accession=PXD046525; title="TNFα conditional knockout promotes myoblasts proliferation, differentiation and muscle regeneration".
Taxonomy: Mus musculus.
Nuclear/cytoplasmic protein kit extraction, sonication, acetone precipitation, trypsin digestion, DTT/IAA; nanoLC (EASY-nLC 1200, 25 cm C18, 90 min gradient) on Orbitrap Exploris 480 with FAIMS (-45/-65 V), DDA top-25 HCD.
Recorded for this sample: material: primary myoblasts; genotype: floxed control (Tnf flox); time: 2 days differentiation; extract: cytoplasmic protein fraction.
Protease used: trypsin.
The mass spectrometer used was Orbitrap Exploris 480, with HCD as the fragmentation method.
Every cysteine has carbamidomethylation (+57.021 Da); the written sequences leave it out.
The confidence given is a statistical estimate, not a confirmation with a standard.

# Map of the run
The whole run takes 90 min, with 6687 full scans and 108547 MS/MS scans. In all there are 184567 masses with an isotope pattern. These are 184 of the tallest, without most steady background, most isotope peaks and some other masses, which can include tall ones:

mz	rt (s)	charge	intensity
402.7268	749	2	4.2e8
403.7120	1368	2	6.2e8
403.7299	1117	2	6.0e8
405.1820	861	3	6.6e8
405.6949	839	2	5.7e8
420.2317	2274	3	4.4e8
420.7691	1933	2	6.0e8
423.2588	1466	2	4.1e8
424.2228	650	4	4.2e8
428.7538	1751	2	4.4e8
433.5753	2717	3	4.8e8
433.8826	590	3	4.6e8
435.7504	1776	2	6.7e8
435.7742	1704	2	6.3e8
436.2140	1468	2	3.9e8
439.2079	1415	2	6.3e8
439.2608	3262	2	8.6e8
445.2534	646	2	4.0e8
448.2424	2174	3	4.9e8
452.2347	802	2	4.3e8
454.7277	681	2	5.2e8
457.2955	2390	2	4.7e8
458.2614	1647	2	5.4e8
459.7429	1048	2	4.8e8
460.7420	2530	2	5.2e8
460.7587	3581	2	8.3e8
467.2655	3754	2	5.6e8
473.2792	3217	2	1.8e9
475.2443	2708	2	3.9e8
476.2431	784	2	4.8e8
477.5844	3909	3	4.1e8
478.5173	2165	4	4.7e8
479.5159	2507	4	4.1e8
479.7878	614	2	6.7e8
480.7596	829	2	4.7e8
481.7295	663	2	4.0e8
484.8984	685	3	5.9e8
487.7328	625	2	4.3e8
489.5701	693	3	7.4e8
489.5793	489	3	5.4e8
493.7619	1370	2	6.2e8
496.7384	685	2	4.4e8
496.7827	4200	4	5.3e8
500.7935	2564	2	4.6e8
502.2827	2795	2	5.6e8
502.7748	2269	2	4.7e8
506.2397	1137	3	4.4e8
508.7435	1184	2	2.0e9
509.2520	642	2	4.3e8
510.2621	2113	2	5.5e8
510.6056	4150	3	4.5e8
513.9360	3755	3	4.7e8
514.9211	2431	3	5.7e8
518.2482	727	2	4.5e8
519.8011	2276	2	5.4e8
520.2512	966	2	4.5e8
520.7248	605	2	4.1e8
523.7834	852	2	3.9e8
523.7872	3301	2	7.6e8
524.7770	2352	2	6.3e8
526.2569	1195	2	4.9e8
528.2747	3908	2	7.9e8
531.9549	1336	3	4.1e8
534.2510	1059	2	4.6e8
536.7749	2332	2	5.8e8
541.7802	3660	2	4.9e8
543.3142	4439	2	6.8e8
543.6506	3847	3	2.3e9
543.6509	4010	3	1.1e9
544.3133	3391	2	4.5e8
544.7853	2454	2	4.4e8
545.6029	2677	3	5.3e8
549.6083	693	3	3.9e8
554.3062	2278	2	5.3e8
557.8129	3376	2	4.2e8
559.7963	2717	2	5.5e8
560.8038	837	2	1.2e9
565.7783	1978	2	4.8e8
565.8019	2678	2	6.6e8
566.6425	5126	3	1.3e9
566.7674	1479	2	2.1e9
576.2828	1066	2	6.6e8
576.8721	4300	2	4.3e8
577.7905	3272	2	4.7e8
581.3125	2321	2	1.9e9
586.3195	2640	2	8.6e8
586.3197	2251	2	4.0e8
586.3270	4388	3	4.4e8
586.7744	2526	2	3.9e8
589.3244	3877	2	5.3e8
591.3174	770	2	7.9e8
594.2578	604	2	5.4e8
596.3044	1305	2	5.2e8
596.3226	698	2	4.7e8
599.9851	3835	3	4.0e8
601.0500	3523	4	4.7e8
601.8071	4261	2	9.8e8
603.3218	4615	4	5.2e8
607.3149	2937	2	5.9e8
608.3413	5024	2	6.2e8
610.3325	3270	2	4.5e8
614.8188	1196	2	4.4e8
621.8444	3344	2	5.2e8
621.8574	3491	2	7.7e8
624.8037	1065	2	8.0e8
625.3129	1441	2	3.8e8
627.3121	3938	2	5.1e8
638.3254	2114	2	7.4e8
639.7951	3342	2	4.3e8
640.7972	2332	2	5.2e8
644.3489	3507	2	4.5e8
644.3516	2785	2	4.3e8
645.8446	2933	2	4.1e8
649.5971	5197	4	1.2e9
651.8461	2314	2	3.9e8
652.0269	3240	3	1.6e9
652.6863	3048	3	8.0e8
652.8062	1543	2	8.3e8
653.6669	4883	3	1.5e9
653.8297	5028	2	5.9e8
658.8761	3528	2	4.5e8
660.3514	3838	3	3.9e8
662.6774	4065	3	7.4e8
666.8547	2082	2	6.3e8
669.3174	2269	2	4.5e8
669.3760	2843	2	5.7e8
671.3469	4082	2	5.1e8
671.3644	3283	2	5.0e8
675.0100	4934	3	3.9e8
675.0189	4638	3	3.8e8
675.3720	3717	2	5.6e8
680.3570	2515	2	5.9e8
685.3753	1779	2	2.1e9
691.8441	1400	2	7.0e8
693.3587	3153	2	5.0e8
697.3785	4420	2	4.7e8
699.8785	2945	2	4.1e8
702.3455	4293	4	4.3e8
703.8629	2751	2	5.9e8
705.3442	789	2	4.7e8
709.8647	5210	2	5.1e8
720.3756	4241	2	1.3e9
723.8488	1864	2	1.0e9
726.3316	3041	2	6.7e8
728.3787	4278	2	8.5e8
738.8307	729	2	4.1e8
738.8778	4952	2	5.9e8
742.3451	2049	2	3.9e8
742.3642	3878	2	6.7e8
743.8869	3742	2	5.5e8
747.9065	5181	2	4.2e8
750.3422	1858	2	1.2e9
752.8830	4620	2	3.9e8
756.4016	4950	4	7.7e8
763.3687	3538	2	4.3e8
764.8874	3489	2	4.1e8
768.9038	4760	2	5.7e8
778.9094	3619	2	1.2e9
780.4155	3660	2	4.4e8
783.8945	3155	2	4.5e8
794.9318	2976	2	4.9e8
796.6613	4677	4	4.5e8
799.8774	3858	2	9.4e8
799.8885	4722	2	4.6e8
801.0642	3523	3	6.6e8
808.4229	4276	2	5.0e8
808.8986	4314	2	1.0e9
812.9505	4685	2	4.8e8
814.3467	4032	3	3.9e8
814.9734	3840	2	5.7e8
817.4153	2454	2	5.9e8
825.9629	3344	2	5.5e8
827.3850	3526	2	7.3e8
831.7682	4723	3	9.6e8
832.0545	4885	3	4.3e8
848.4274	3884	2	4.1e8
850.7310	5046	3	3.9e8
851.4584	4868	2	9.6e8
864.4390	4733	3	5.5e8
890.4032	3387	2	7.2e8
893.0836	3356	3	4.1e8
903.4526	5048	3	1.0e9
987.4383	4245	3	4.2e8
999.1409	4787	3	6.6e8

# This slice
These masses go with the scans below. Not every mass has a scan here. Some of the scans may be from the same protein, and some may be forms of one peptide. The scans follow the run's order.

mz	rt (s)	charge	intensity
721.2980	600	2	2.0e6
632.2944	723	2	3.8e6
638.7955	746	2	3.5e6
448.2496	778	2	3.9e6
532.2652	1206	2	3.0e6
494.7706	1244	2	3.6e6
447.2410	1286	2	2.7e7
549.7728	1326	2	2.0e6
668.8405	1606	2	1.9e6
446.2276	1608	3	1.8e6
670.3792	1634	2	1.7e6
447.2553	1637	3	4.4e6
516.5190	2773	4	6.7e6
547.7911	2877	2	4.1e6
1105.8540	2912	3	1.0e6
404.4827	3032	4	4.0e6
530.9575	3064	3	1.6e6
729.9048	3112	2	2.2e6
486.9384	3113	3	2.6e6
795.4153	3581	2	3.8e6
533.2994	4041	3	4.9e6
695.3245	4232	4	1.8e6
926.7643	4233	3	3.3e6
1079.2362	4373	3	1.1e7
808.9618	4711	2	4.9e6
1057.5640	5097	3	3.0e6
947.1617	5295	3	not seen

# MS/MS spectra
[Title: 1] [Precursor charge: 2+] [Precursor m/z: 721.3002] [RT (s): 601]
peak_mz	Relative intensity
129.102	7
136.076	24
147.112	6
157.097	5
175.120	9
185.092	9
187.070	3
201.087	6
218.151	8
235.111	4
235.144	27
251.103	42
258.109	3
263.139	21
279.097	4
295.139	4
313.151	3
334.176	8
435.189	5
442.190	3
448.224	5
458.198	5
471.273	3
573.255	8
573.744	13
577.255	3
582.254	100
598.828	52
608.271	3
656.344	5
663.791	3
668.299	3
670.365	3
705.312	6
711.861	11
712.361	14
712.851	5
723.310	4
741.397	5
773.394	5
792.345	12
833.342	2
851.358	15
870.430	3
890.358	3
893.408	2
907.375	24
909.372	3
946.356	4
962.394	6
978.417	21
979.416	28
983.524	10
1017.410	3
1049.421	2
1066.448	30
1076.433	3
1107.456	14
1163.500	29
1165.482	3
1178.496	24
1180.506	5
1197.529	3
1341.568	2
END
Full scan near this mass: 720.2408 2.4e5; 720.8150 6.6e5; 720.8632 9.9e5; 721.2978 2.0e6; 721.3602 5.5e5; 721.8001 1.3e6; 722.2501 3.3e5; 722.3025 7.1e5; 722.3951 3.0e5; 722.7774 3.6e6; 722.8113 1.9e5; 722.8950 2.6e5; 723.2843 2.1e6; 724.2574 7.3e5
Assignment: DYPSQENCTEAK
Probability correct: 99%
Source protein: Microtubule-actin cross-linking factor 1, isoforms 1/2/3/4 (Macf1, Q9QXZ0)
Interpreted peaks: y1 147.112; y2 218.151; y5 608.271; y7 851.358; y8 979.416; y9 1066.448; y10 1163.500; y10++ 582.254; y11++ 663.791; b2 279.097; y1-H2O 129.102; y7-H2O 833.342; y8-NH3 962.394; y9-NH3 1049.421; y10-NH3++ 573.744; a2 251.103; internal PS-CO 157.097; internal PS 185.092; internal EA 201.087; internal QE 258.109; internal PSQ-H2O 295.139; internal PSQ 313.151; imm. Y 136.076
Probable co-eluting peptide: VYAEANSQESADR [z=2] - y1 175.120; b2 263.139; b3 334.176; y5 577.255; y6 705.312; y7 792.345

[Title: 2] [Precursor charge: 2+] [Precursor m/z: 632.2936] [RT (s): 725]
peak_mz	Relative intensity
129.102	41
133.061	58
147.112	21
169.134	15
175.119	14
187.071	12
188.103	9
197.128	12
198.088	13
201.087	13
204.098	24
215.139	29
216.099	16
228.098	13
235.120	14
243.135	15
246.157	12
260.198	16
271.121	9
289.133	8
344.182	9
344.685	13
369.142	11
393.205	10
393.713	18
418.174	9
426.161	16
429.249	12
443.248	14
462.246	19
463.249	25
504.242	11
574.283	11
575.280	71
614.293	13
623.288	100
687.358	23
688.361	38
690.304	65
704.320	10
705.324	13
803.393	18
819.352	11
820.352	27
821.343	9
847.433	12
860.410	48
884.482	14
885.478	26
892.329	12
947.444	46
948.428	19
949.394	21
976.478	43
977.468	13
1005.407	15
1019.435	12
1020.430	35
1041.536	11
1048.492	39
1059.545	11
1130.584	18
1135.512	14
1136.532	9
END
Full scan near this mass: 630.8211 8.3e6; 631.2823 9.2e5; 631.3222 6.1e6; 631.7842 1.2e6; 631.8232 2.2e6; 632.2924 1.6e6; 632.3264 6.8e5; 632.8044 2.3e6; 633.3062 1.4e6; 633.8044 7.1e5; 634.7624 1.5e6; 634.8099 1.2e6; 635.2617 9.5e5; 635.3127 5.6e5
Assignment: QSTSGLDAEEAR
Probability correct: 99%
Source protein: Microtubule-actin cross-linking factor 1, isoforms 1/2/3/4 (Macf1, Q9QXZ0)
Interpreted peaks: y1 175.119; y2 246.157; y4 504.242; y5 575.280; y6 690.304; y7 803.393; y8 860.410; y9 947.444; y10 1048.492; b2 216.099; b6 574.283; b2-H2O 198.088; a2 188.103; p-H2O++ 623.288
Probable co-eluting peptide: CKEENCAILK [z=2] - y1 147.112; y2 260.198; b2 289.133; b3 418.174; y7 847.433; b7 892.329; y8 976.478

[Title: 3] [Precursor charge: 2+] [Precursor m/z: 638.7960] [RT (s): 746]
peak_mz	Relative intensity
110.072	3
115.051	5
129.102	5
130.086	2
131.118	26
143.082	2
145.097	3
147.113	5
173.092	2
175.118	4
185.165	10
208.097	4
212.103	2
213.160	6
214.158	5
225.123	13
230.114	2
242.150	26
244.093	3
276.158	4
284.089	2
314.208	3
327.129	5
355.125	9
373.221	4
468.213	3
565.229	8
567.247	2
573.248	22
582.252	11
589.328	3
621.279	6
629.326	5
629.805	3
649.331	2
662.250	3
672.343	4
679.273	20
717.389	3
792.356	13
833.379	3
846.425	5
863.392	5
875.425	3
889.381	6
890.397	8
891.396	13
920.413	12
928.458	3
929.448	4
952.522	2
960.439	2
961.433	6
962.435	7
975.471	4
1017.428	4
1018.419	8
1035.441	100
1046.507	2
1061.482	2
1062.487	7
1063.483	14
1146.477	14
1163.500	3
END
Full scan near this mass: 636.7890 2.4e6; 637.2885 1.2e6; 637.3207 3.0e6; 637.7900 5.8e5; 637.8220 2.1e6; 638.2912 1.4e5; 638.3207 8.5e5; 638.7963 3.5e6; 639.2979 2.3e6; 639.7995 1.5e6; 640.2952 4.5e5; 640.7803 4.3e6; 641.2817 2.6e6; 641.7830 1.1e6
Assignment: IQN(deam)GALNCEEK
Probability correct: 99%
Source protein: Microtubule-actin cross-linking factor 1, isoforms 1/2/3/4 (Macf1, Q9QXZ0)
Interpreted peaks: y1 147.113; y2 276.158; y4 565.229; y5 679.273; y6 792.356; y7 863.392; y8 920.413; y9 1035.441; y10 1163.500; y10++ 582.252; b2 242.150; y1-H2O 129.102; y1-NH3 130.086; y5-NH3 662.250; y9-H2O 1017.428; y9-NH3 1018.419; y10-NH3 1146.477; y10-H2O++ 573.248; b2-NH3 225.123; b5-NH3 468.213; a2 214.158; internal QN(deam) 244.093

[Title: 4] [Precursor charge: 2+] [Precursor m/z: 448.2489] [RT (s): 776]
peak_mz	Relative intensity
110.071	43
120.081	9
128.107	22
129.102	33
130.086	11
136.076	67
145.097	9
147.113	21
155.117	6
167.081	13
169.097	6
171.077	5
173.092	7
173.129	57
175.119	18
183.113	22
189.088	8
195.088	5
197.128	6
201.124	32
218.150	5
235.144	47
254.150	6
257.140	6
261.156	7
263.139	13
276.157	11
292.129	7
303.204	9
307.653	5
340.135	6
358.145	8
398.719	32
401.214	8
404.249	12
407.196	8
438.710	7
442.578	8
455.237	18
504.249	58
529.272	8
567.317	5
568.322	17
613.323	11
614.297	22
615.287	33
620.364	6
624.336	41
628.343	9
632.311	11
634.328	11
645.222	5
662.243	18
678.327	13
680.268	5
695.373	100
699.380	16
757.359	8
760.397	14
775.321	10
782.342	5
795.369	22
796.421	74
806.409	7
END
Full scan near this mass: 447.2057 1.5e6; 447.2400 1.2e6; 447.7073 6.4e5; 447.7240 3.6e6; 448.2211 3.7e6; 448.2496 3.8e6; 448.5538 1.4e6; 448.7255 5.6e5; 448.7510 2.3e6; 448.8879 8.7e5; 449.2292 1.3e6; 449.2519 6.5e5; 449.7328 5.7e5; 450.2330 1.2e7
Assignment: VTAGYTGVK
Probability correct: 99%
Source protein: Microtubule-actin cross-linking factor 1, isoforms 1/2/3/4 (Macf1, Q9QXZ0)
Interpreted peaks: y1 147.113; y3 303.204; y4 404.249; y5 567.317; y6 624.336; y7 695.373; y8 796.421; y8++ 398.719; b2 201.124; y1-H2O 129.102; y1-NH3 130.086; b2-H2O 183.113; b3-H2O 254.150; b7-H2O 632.311; a2 173.129; internal TA-CO 145.097; internal TA 173.092; internal AGY 292.129; imm. Y 136.076

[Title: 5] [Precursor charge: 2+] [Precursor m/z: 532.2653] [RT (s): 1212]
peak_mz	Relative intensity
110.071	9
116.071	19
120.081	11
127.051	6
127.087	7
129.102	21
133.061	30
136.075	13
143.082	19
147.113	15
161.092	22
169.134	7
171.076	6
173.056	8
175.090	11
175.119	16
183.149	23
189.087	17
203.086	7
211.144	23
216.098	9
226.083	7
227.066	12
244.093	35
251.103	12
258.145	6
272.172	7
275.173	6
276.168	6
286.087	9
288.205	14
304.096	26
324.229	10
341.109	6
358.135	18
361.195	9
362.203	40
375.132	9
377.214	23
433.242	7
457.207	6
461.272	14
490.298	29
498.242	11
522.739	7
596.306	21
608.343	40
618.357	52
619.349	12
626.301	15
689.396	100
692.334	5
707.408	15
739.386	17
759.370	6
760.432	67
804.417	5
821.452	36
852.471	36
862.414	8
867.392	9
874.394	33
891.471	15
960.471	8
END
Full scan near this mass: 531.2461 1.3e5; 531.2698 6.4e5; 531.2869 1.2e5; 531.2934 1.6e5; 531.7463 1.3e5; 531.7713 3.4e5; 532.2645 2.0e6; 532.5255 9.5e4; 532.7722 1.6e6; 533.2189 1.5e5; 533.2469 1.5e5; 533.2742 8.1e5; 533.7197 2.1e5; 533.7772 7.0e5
Assignment: GDMAAQITTR
Probability correct: 99%
Source protein: Microtubule-actin cross-linking factor 1, isoforms 1/2/3/4 (Macf1, Q9QXZ0)
Interpreted peaks: y1 175.119; y2 276.168; y3 377.214; y4 490.298; y5 618.357; y6 689.396; y7 760.432; y8 891.471; b2 173.056; b3 304.096; b4 375.132; b3-H2O 286.087

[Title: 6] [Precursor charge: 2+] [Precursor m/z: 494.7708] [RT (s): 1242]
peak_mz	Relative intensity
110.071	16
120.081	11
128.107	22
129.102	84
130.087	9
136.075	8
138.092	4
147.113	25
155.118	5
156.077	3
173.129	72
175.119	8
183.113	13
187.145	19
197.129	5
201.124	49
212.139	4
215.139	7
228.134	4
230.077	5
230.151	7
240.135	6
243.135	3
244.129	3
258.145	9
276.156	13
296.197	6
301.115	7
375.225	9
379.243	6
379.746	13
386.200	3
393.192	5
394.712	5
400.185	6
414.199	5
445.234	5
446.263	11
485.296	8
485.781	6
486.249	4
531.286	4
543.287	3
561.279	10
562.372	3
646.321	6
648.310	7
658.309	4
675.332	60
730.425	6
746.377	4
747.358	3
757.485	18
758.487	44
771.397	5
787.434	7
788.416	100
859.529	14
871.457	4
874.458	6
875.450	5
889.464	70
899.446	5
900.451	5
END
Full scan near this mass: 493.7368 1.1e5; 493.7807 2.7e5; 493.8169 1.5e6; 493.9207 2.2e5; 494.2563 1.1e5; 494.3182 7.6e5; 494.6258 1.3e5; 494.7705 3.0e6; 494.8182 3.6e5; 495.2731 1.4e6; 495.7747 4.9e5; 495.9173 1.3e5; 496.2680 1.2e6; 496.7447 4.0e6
Assignment: VTLNDAVEK
Probability correct: 99%
Source protein: Microtubule-actin cross-linking factor 1, isoforms 1/2/3/4 (Macf1, Q9QXZ0)
Interpreted peaks: y1 147.113; y2 276.156; y3 375.225; y4 446.263; y6 675.332; y7 788.416; y7++ 394.712; y8 889.464; y8++ 445.234; b2 201.124; y1-H2O 129.102; y1-NH3 130.087; y2-H2O 258.145; y6-NH3 658.309; y7-NH3++ 386.200; y8-H2O 871.457; b2-H2O 183.113; b3-H2O 296.197; a2 173.129; internal TL-CO 187.145; internal TL-H2O 197.129; internal TL 215.139; internal LN 228.134; internal ND 230.077; internal NDA 301.115; internal NDAV 400.185; internal LNDA 414.199

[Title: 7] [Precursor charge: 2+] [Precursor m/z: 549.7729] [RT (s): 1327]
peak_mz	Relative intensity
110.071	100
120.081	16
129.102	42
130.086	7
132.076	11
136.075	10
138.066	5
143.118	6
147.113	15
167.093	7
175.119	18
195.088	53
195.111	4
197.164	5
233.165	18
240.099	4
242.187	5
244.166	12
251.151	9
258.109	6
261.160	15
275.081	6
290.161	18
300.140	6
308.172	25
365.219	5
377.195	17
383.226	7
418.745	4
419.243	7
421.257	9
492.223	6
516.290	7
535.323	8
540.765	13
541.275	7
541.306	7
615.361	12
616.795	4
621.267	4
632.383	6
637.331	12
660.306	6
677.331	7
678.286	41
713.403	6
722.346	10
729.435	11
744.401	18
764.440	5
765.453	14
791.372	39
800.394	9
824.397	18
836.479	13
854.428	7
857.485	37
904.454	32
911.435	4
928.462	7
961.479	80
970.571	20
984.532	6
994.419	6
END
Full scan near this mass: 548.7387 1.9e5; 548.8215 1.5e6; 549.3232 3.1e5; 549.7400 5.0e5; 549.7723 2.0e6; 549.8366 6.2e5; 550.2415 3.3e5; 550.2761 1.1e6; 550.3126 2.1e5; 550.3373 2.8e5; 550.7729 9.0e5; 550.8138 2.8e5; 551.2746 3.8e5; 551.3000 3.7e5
Assignment: HGLIGEDMAR
Probability correct: 99%
Source protein: Microtubule-actin cross-linking factor 1, isoforms 1/2/3/4 (Macf1, Q9QXZ0)
Interpreted peaks: y1 175.119; y3 377.195; y4 492.223; y5 621.267; y6 678.286; y7 791.372; y8 904.454; y9 961.479; b2 195.088; b3 308.172; b4 421.257; b7 722.346; b3-H2O 290.161; a2 167.093; p-H2O++ 540.765; imm. H 110.071

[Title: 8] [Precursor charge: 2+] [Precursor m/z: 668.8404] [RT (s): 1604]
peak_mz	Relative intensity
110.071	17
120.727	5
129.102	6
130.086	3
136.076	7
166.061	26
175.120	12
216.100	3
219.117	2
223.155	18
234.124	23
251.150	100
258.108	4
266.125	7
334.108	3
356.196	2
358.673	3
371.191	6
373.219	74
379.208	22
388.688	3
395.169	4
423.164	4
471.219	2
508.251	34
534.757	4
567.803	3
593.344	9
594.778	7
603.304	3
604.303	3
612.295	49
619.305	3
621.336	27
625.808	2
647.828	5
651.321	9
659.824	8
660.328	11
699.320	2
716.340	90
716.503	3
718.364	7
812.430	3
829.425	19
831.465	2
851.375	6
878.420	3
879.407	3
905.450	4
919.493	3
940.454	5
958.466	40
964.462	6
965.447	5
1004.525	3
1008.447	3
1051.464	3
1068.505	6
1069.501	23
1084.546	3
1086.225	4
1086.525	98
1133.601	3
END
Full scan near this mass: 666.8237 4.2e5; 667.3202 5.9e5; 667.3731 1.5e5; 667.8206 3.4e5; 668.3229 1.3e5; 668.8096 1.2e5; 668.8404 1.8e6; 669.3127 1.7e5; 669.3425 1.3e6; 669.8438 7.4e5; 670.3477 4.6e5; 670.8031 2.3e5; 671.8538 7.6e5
Assignment: LHQEIPMDPTR
Probability correct: 99%
Source protein: Microtubule-actin cross-linking factor 1, isoforms 1/2/3/4 (Macf1, Q9QXZ0)
Interpreted peaks: y1 175.120; y3 373.219; y6 716.340; y6++ 358.673; y7 829.425; y8 958.466; y9 1086.525; y10++ 612.295; b2 251.150; b3 379.208; b4 508.251; b5 621.336; b8 964.462; y3-NH3 356.196; y4-NH3 471.219; y6-NH3 699.320; y8-H2O 940.454; y9-H2O 1068.505; y9-NH3 1069.501; y9-H2O++ 534.757; b5-NH3 604.303; a2 223.155; a5 593.344; p-NH3++ 660.328; internal QE 258.108; internal HQ 266.125; internal QEI 371.191; internal HQE 395.169; imm. H 110.071

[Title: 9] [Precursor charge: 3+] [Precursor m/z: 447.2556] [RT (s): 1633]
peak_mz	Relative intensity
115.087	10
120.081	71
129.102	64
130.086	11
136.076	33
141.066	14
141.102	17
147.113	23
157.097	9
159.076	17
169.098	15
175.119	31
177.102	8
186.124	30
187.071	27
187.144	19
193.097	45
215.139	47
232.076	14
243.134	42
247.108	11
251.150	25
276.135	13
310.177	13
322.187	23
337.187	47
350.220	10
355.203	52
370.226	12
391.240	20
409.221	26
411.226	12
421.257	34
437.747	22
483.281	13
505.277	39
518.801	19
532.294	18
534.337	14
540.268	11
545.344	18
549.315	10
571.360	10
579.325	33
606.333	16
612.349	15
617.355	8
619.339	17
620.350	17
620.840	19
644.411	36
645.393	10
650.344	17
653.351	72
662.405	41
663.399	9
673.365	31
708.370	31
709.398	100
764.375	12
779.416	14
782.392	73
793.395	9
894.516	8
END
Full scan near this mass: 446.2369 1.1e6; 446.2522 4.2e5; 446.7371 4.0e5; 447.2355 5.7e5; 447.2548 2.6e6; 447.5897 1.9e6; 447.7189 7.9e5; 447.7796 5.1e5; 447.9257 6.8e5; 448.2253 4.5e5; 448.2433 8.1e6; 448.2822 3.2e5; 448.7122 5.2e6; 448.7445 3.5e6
Assignment: VGFAAGKPPVSGPR
Probability correct: 99%
Source protein: Microtubule-actin cross-linking factor 1, isoforms 1/2/3/4 (Macf1, Q9QXZ0)
Interpreted peaks: y1 175.119; y6 612.349; y7 709.398; y7++ 355.203; y9 894.516; y10++ 483.281; y11++ 518.801; y13++ 620.840; b2 157.097; a2 129.102; internal GFA 276.135; imm. F 120.081

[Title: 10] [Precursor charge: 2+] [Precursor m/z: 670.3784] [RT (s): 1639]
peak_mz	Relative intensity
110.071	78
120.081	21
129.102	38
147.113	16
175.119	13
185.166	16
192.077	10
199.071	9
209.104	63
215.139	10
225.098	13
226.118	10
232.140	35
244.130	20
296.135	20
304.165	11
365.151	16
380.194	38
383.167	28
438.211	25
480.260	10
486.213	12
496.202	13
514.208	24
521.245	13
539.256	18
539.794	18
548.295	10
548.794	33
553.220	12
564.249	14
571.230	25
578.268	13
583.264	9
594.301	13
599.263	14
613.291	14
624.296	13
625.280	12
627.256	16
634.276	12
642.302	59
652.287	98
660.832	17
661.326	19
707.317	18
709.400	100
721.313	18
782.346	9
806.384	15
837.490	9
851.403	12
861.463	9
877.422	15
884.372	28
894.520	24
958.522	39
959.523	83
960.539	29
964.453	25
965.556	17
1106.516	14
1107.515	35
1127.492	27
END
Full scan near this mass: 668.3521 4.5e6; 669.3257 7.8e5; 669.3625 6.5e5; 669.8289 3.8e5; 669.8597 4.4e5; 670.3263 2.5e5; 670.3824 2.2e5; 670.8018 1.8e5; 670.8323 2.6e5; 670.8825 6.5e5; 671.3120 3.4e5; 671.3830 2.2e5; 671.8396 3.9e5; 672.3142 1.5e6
The same neutral mass as scan 9, in a different charge state and at about the same time. Shared peaks include that scan's y1, y7 and y9.
Assignment: VGFAAGKPPVSGPR
Probability correct: 90%
Source protein: Microtubule-actin cross-linking factor 1, isoforms 1/2/3/4 (Macf1, Q9QXZ0)
Interpreted peaks: y1 175.119; y7 709.400; y8 837.490; y9 894.520; y10 965.556; b3 304.165; a2 129.102; imm. F 120.081
Probable co-eluting peptide: AATMSAVEAATCR [z=2] - b3 244.130; y5 578.268; y6 707.317; y7 806.384; y8 877.422; y9 964.453

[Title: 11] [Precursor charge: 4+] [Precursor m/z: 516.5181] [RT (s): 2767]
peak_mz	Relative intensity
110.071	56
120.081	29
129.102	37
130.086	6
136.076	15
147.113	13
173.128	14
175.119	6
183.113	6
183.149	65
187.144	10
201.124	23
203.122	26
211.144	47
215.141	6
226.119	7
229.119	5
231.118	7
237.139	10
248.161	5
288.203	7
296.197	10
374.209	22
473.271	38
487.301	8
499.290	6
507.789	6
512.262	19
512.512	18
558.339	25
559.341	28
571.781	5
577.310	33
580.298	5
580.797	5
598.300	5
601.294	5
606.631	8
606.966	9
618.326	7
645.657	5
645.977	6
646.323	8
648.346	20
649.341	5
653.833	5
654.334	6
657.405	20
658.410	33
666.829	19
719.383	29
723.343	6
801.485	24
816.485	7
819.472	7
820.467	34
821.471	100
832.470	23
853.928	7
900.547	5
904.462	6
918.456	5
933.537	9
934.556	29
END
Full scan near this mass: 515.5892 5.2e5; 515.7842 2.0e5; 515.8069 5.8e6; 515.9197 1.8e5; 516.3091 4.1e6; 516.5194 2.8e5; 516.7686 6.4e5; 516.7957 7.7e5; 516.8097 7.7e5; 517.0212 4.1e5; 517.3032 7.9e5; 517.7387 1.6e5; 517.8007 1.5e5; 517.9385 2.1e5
Assignment: KVENFIHYQFFHPQTK
Probability correct: 99%
Source protein: Microtubule-actin cross-linking factor 1, isoforms 1/2/3/4 (Macf1, Q9QXZ0)
Interpreted peaks: y1 147.113; y2 248.161; y4 473.271; y4++ 237.139; y7 904.462; y9++ 598.300; y10++ 666.829; y13++ 853.928; y14++ 918.456; y15+++ 645.657; b5 618.326; b9++ 580.298; b10++ 653.833; y1-H2O 129.102; y1-NH3 130.086; b2-NH3 211.144; b5-NH3 601.294; b9-NH3++ 571.781; p-NH3++++ 512.262; imm. H 110.071; imm. F 120.081; imm. Y 136.076; p-NH3++++ 13C 512.512; b9++ 13C 580.797; b10++ 13C 654.334

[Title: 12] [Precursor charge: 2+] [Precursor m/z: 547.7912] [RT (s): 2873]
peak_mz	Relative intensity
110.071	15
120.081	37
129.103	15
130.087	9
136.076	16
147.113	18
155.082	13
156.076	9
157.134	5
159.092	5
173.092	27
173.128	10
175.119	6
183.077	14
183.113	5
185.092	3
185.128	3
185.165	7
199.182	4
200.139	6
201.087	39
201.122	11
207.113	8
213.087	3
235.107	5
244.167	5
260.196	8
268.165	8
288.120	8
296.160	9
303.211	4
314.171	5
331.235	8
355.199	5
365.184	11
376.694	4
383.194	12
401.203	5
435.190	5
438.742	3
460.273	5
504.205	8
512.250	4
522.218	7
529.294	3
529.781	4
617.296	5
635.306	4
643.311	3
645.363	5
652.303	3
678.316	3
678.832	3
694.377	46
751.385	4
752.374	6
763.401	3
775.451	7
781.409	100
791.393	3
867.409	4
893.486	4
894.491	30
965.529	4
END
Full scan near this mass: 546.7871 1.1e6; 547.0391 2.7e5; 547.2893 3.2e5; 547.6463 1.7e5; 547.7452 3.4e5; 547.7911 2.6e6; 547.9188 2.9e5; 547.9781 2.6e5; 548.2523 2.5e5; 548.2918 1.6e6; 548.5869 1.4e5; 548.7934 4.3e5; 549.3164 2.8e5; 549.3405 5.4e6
Assignment: EALSFSEAIK
Probability correct: 99%
Source protein: Microtubule-actin cross-linking factor 1, isoforms 1/2/3/4 (Macf1, Q9QXZ0)
Interpreted peaks: y1 147.113; y2 260.196; y3 331.235; y4 460.273; y6 694.377; y7 781.409; y8 894.491; y9 965.529; b2 201.087; b3 314.171; b4 401.203; b6 635.306; y1-H2O 129.103; y1-NH3 130.087; y5-H2O 529.294; y7-H2O 763.401; y8-H2O++ 438.742; b2-H2O 183.077; b3-H2O 296.160; b4-H2O 383.194; b6-H2O 617.296; a2 173.092; internal AL-CO 157.134; internal LS-CO 173.128; internal LS-H2O 183.113; internal AL 185.128; internal LS 201.122; internal SF-CO 207.113; internal SF 235.107; internal SEA 288.120; internal FSEA 435.190; imm. F 120.081

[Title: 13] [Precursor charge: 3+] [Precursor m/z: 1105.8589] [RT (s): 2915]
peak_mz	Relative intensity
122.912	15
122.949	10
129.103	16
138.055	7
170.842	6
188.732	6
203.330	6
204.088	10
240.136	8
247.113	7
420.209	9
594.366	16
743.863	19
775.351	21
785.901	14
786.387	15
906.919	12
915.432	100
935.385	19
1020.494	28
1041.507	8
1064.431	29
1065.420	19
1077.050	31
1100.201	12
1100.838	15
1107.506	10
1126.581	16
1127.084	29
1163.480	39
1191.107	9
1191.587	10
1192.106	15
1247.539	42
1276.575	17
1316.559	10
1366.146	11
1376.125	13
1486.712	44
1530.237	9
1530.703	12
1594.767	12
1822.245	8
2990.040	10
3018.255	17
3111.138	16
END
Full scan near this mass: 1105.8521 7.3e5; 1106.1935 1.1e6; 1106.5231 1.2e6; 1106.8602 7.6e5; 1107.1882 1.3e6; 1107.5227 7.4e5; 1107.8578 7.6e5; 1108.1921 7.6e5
Assignment: KEEQAETLREENISGDPLLVECPEESEGK
Probability correct: 90%
Source protein: Microtubule-actin cross-linking factor 1, isoforms 1/2/3/4 (Macf1, Q9QXZ0)
Interpreted peaks: y4 420.209; y7 775.351; y8 935.385; y9 1064.431; y10 1163.480; y11 1276.575; y13 1486.712; y13++ 743.863; b13++ 785.901; b16++ 915.432; b18++ 1020.494; b19++ 1077.050; b20++ 1126.581; b21++ 1191.107; y1-H2O 129.103; y20-NH3++ 1107.506; b2-H2O 240.136; b16-NH3++ 906.919; p-NH3+++ 1100.201; b20++ 13C 1127.084

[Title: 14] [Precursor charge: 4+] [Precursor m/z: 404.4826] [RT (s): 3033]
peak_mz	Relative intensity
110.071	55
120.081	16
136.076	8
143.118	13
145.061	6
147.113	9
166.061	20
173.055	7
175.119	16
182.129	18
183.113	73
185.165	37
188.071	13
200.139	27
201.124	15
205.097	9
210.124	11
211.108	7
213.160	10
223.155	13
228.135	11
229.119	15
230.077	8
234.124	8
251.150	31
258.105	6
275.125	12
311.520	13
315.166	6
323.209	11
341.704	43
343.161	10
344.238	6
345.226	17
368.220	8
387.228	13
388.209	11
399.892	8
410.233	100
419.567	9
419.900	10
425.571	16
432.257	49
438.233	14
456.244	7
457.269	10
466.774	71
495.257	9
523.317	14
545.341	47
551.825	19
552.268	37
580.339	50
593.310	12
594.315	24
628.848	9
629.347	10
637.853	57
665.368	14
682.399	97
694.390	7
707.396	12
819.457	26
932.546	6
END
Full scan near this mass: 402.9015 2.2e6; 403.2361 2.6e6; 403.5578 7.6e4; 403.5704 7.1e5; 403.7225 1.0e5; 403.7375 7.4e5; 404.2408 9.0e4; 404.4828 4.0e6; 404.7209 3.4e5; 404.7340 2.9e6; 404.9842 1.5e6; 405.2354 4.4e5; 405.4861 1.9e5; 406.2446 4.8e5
Assignment: QVLDGGIIHHISGLR
Probability correct: 99%
Source protein: Microtubule-actin cross-linking factor 1, isoforms 1/2/3/4 (Macf1, Q9QXZ0)
Interpreted peaks: y1 175.119; y3 345.226; y4 432.257; y5 545.341; y6 682.399; y6++ 341.704; y7 819.457; y7++ 410.233; y8 932.546; y8++ 466.774; y8+++ 311.520; y9++ 523.317; y10++ 551.825; y10+++ 368.220; y11++ 580.339; y11+++ 387.228; y12++ 637.853; y12+++ 425.571; y13++ 694.390; b2 228.135; b4 456.244; y12-H2O++ 628.848; b2-H2O 210.124; b2-NH3 211.108; b3-H2O 323.209; b4-H2O 438.233; b5-H2O 495.257; b7-H2O 665.368; a2 200.139; internal SG 145.061; internal DG 173.055; internal IS-H2O 183.113; internal VL-CO 185.165; internal IS 201.124; internal VL 213.160; internal IH-CO 223.155; internal LD 229.119; internal DGG 230.077; internal IH 251.150; internal HH 275.125; internal LDGG 343.161; internal IHH 388.209; imm. H 110.071; y12-H2O++ 13C 629.347

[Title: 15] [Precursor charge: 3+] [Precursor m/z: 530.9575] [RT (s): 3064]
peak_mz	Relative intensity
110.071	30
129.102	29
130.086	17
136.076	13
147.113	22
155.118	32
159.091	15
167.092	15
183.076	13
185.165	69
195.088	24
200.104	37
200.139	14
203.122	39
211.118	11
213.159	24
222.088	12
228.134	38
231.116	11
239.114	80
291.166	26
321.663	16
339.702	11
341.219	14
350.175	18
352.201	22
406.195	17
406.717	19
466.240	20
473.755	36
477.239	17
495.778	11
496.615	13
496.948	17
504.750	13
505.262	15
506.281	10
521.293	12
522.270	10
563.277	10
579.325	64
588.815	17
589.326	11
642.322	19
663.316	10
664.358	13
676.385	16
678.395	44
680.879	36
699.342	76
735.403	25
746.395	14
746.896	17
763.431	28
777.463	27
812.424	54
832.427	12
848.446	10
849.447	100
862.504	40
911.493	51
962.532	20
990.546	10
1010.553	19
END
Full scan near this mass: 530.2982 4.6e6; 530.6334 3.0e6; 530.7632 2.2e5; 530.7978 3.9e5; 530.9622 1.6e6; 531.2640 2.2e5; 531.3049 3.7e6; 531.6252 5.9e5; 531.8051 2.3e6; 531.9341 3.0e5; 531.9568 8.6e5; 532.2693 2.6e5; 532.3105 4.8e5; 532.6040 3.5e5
Assignment: VMALWHQLHINTK
Probability correct: 90%
Source protein: Microtubule-actin cross-linking factor 1, isoforms 1/2/3/4 (Macf1, Q9QXZ0)
Interpreted peaks: y1 147.113; y8 990.546; y8++ 495.778; y9++ 588.815; y11++ 680.879; y12++ 746.395; b2 231.116; y1-H2O 129.102; y1-NH3 130.086; a2 203.122; imm. H 110.071; imm. W 159.091; y12++ 13C 746.896

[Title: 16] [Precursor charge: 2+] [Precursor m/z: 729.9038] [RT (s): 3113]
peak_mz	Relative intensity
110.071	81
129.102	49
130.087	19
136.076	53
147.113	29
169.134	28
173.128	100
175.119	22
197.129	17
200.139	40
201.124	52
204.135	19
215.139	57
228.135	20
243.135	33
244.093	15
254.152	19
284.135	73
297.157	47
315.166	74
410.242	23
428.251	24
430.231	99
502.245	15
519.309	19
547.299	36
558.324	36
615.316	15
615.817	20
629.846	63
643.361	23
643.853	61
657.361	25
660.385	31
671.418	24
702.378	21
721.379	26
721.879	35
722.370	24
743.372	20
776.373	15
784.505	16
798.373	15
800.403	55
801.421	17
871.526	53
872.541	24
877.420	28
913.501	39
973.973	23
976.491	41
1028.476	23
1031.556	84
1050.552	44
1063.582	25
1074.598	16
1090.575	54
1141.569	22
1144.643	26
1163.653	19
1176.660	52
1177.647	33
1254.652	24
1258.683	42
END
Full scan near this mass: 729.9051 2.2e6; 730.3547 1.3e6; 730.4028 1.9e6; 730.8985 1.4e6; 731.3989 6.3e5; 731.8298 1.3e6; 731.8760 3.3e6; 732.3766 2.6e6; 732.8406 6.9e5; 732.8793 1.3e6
Assignment: TVNLCSILKPGEK
Probability correct: 99%
Source protein: Microtubule-actin cross-linking factor 1, isoforms 1/2/3/4 (Macf1, Q9QXZ0)
Interpreted peaks: y1 147.113; y4 430.231; y5 558.324; y6 671.418; y8 871.526; y9 1031.556; y10 1144.643; y11 1258.683; y11++ 629.846; b2 201.124; b3 315.166; b4 428.251; y1-H2O 129.102; y1-NH3 130.087; b3-H2O 297.157; b4-H2O 410.242; a2 173.128

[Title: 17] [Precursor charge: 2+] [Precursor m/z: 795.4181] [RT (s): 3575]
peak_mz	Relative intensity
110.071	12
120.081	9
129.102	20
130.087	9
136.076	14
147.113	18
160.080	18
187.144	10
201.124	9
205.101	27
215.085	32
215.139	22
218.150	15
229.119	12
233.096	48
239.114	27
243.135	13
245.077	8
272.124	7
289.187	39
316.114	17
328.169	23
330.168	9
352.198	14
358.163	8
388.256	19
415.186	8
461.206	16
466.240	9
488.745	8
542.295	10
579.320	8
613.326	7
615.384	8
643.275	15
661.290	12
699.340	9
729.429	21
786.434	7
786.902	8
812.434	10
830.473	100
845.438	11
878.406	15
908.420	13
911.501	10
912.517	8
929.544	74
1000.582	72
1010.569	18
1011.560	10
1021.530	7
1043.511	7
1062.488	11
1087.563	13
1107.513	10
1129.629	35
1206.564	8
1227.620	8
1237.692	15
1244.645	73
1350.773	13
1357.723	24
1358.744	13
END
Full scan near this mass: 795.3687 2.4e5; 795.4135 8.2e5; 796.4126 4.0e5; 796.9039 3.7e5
Assignment: MTIDEAVTNNLVAAK
Probability correct: 99%
Source protein: Microtubule-actin cross-linking factor 1, isoforms 1/2/3/4 (Macf1, Q9QXZ0)
Interpreted peaks: y1 147.113; y2 218.150; y3 289.187; y4 388.256; y6 615.384; y7 729.429; y8 830.473; y9 929.544; y10 1000.582; y11 1129.629; y12 1244.645; y13 1357.723; b2 233.096; b4 461.206; b6 661.290; y1-H2O 129.102; y1-NH3 130.087; y2-NH3 201.124; y9-NH3 912.517; y12-NH3 1227.620; b2-H2O 215.085; b3-H2O 328.169; b6-H2O 643.275; a2 205.101; p-NH3++ 786.902; internal TI-CO 187.144; internal TI 215.139; internal ID 229.119; internal DE 245.077; internal DEA 316.114; internal TID 330.168; internal IDE 358.163; internal DEAV 415.186

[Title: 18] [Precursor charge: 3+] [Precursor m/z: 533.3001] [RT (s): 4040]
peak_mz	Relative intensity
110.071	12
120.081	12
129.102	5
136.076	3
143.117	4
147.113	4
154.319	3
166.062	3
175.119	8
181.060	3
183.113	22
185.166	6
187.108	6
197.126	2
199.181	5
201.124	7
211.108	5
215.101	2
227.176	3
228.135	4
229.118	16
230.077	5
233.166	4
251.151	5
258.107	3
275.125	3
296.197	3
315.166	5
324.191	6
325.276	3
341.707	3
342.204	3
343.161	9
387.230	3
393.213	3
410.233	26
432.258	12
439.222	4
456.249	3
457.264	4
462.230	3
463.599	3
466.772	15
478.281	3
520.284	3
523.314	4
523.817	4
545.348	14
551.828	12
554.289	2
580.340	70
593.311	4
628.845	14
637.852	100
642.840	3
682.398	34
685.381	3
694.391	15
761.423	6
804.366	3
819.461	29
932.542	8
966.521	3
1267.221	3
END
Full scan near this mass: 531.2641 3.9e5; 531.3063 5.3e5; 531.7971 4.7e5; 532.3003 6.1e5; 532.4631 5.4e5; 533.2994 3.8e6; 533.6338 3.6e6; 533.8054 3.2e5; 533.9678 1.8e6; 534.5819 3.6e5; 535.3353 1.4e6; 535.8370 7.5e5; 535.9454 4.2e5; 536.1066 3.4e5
Relative to scan 14, the neutral mass is about 17.02 Da lighter. Shared peaks include scan 14's y7++, y8, y8++, y9++, y10++, y11++, y12++ and y13++. Moved by the same mass: scan 14's b2 to 211.108, b4 to 439.222.
Assignment: (pyro)-QVLDGGIIHHISGLR
Probability correct: 99%
Source protein: Microtubule-actin cross-linking factor 1, isoforms 1/2/3/4 (Macf1, Q9QXZ0)
Interpreted peaks: y1 175.119; y4 432.258; y5 545.348; y6 682.398; y6++ 341.707; y7 819.461; y7++ 410.233; y8 932.542; y8++ 466.772; y9++ 523.314; y10++ 551.828; y11++ 580.340; y12++ 637.852; y13++ 694.391; b2 211.108; b3 324.191; b4 439.222; y12-H2O++ 628.845; y13-H2O++ 685.381; b8-H2O 761.423; a2 183.113; a3 296.197; internal II-CO 199.181; internal IS 201.124; internal II 227.176; internal GGI 228.135; internal LD 229.118; internal DGG 230.077; internal IH 251.151; internal HH 275.125; internal LDGG 343.161; imm. H 110.071; y9++ 13C 523.817

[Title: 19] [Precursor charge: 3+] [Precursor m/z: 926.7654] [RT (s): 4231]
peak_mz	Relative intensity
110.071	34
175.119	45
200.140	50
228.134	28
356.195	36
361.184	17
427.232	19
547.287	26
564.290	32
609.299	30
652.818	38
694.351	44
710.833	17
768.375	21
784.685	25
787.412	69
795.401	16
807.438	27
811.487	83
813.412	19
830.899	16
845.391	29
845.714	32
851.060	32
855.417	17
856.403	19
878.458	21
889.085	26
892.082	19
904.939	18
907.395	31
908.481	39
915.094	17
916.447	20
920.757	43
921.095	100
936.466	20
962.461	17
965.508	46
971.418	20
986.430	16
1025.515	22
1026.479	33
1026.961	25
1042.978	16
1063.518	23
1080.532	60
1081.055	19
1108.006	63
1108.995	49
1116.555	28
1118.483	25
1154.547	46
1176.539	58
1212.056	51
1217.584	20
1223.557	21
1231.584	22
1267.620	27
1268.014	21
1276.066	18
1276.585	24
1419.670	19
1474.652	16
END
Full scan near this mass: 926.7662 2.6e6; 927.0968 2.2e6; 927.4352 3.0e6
Assignment: NLQAHYEDFLQDSHDSALFSVADR
Probability correct: 99%
Source protein: Microtubule-actin cross-linking factor 1, isoforms 1/2/3/4 (Macf1, Q9QXZ0)
Interpreted peaks: y1 175.119; y3 361.184; y5 547.287; y6 694.351; y7 807.438; y8 878.458; y9 965.508; y10 1080.532; y11 1217.584; y11++ 609.299; y12++ 652.818; y13 1419.670; y15++ 830.899; y18++ 1026.479; y19++ 1108.006; y20++ 1176.539; y21++ 1212.056; y22++ 1276.066; y22+++ 851.060; b2 228.134; b3 356.195; b4 427.232; b5 564.290; b7 856.403; b8 971.418; b9 1118.483; b10 1231.584; b12 1474.652; b15++ 907.395; b17++ 986.430; b18++ 1042.978; y10-NH3 1063.518; a2 200.140; p-H2O+++ 920.757; p-NH3+++ 921.095; imm. H 110.071

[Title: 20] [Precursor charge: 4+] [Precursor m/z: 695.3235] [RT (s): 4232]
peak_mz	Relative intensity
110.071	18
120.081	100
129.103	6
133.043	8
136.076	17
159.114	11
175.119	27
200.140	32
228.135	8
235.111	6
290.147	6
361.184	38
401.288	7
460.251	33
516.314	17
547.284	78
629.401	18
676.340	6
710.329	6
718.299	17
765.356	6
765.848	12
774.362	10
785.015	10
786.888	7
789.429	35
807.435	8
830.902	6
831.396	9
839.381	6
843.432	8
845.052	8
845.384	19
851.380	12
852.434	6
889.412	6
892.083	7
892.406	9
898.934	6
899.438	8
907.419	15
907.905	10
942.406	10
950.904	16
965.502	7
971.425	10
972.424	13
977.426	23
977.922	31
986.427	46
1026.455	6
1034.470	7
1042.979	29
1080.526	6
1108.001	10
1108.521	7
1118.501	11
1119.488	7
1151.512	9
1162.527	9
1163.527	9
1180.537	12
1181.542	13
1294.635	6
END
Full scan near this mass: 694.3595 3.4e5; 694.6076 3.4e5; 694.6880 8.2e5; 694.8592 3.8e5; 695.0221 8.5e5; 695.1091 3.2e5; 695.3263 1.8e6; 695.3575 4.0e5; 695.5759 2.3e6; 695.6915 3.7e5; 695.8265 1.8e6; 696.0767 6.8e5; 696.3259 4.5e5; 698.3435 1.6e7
Same neutral mass as scan 19, at another charge and at about the same time. Shared peaks include that scan's y3, y5, y7, y9, y10, y15++, y18++ and y19++.
Assignment: NLQAHYEDFLQDSHDSALFSVADR
Probability correct: 99%
Source protein: Microtubule-actin cross-linking factor 1, isoforms 1/2/3/4 (Macf1, Q9QXZ0)
Interpreted peaks: y1 175.119; y2 290.147; y3 361.184; y4 460.251; y5 547.284; y7 807.435; y9 965.502; y10 1080.526; y13++ 710.329; y14++ 774.362; y15++ 830.902; y18++ 1026.455; y19++ 1108.001; b2 228.135; b8 971.425; b9 1118.501; b16++ 950.904; b17++ 986.427; b18++ 1042.979; y6-H2O 676.340; y7-H2O 789.429; y14-H2O++ 765.356; y14-NH3++ 765.848; b7-NH3 839.381; b16-NH3++ 942.406; b17-H2O++ 977.426; b17-NH3++ 977.922; b18-NH3++ 1034.470; b20-NH3++ 1151.512; a2 200.140; imm. H 110.071; imm. F 120.081; imm. Y 136.076; y15++ 13C 831.396; b8 13C 972.424

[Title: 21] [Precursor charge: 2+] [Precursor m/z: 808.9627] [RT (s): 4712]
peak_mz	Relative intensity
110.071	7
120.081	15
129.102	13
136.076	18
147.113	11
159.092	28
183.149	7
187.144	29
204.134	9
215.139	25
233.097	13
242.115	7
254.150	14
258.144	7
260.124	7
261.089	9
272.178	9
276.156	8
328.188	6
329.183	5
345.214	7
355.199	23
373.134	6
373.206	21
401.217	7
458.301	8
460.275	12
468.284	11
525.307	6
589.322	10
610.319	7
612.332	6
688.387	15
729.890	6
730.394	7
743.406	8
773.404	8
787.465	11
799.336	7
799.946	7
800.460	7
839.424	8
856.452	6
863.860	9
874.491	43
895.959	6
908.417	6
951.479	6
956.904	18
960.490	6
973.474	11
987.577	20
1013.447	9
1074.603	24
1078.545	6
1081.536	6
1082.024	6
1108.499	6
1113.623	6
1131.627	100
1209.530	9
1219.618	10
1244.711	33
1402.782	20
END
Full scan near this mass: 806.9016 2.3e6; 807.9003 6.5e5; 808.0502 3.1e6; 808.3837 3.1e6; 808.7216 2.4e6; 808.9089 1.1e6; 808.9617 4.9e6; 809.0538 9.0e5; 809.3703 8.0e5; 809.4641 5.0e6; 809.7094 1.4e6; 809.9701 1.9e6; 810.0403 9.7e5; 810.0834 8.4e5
Assignment: LTGTLGSLSVVEAIEK
Probability correct: 99%
Source protein: Microtubule-actin cross-linking factor 1, isoforms 1/2/3/4 (Macf1, Q9QXZ0)
Interpreted peaks: y1 147.113; y2 276.156; y4 460.275; y5 589.322; y6 688.387; y7 787.465; y8 874.491; y9 987.577; y10 1074.603; y11 1131.627; y12 1244.711; y14 1402.782; b2 215.139; b4 373.206; y1-H2O 129.102; y2-H2O 258.144; y11-H2O 1113.623; y15-H2O++ 743.406; b3-H2O 254.150; b4-H2O 355.199; b5-H2O 468.284; b6-H2O 525.307; b7-H2O 612.332; a2 187.144; a4 345.214; p-H2O++ 799.946; internal TGT-H2O 242.115; internal TGT 260.124; internal VVE 328.188; internal GTLG 329.183

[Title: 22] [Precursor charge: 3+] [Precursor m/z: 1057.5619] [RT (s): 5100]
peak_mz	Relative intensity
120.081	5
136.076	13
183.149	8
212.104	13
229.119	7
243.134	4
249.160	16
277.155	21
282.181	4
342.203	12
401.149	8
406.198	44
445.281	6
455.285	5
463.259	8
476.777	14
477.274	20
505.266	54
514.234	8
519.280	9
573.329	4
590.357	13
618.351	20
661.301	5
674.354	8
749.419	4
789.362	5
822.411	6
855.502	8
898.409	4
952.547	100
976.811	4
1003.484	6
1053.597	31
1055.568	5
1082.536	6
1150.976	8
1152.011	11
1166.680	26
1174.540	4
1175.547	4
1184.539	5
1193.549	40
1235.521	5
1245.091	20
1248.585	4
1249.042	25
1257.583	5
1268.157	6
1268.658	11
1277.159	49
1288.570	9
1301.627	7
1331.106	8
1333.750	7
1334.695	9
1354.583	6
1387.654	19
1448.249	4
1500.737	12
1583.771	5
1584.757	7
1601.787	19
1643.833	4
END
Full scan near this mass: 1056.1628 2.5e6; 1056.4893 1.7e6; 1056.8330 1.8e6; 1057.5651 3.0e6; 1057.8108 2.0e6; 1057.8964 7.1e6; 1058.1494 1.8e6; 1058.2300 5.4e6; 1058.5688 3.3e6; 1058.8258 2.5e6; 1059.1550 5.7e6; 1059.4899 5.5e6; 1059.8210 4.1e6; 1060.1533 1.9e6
Assignment: YLEVIPFSDIKDEAGNNVLTPPEAIQLGK
Probability correct: 90%
Source protein: Microtubule-actin cross-linking factor 1, isoforms 1/2/3/4 (Macf1, Q9QXZ0)
Interpreted peaks: y4 445.281; y8 855.502; y9 952.547; y9++ 476.777; y10 1053.597; y11 1166.680; y24++ 1277.159; b2 277.155; b3 406.198; b4 505.266; b5 618.351; y24-H2O++ 1268.157; y24-NH3++ 1268.658; a2 249.160; a4 477.274; a5 590.357; internal EV 229.119; internal LE 243.134; internal LEV 342.203; internal LEVI 455.285; imm. F 120.081; imm. Y 136.076

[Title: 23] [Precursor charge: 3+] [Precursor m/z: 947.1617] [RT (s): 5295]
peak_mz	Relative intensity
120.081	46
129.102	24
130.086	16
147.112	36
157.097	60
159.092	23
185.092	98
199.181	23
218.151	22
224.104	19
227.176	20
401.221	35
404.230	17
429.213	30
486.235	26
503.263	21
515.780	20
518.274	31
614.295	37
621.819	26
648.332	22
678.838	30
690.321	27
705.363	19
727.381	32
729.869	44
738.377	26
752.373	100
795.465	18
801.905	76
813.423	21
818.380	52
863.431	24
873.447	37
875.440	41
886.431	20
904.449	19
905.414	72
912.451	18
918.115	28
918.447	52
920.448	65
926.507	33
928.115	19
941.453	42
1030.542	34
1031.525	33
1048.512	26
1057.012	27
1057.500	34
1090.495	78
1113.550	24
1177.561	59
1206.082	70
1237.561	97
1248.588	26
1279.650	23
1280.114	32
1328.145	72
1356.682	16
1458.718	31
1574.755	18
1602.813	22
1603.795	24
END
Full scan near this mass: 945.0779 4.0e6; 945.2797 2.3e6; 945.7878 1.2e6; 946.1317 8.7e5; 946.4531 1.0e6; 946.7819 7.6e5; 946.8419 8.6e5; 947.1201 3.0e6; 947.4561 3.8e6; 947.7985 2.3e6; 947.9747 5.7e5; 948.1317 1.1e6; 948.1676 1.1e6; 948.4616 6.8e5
Assignment: LISPELAAMIQVDPLAEQGGTGVCELK
Probability correct: 90%
Source protein: Microtubule-actin cross-linking factor 1, isoforms 1/2/3/4 (Macf1, Q9QXZ0)
Interpreted peaks: y1 147.112; y5 648.332; y6 705.363; y8 863.431; y9 920.448; y10 1048.512; y11 1177.561; y12 1248.588; y14 1458.718; y14++ 729.869; b2 227.176; b8 795.465; b9 926.507; y1-H2O 129.102; y1-NH3 130.086; y23-H2O++ 1206.082; a2 199.181

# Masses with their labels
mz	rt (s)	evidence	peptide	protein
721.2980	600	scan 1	DYPSQENCTEAK	Macf1
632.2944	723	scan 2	QSTSGLDAEEAR	Macf1
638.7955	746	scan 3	IQN(deam)GALNCEEK	Macf1
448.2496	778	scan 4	VTAGYTGVK	Macf1
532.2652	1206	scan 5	GDMAAQITTR	Macf1
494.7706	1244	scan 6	VTLNDAVEK	Macf1
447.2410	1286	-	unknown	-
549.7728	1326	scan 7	HGLIGEDMAR	Macf1
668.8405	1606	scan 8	LHQEIPMDPTR	Macf1
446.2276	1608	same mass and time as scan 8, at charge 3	LHQEIPMDPTR	Macf1
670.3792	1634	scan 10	VGFAAGKPPVSGPR	Macf1
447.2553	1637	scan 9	VGFAAGKPPVSGPR	Macf1
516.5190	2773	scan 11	KVENFIHYQFFHPQTK	Macf1
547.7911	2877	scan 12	EALSFSEAIK	Macf1
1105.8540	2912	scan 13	KEEQAETLREENISGDPLLVECPEESEGK	Macf1
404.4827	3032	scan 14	QVLDGGIIHHISGLR	Macf1
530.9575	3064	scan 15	VMALWHQLHINTK	Macf1
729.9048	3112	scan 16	TVNLCSILKPGEK	Macf1
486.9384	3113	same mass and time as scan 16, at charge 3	TVNLCSILKPGEK	Macf1
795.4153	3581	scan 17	MTIDEAVTNNLVAAK	Macf1
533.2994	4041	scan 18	(pyro)-QVLDGGIIHHISGLR	Macf1
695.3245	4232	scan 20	NLQAHYEDFLQDSHDSALFSVADR	Macf1
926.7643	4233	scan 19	NLQAHYEDFLQDSHDSALFSVADR	Macf1
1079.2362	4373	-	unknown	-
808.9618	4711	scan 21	LTGTLGSLSVVEAIEK	Macf1
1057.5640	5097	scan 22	YLEVIPFSDIKDEAGNNVLTPPEAIQLGK	Macf1
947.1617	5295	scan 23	LISPELAAMIQVDPLAEQGGTGVCELK	Macf1

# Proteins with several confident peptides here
- Scans 1, 2, 3, 4, 5, 6, 7, 8, 9, 10, 11, 12, 13, 14, 15, 16, 17, 18, 19, 20, 21, 22 and 23: 20 peptides of Microtubule-actin cross-linking factor 1, isoforms 1/2/3/4 (Macf1, Q9QXZ0). These scans cover residues 207-215, 436-446, 943-955, 992-1015, 1630-1645, 1827-1841, 1945-1958, 2055-2066, 2120-2148, 2491-2505, 2514-2523, 2527-2552, 2636-2664, 2730-2738, 2740-2766, 2904-2915, 3044-3056, 3100-3109 and 3141-3151 of its 7354 residues.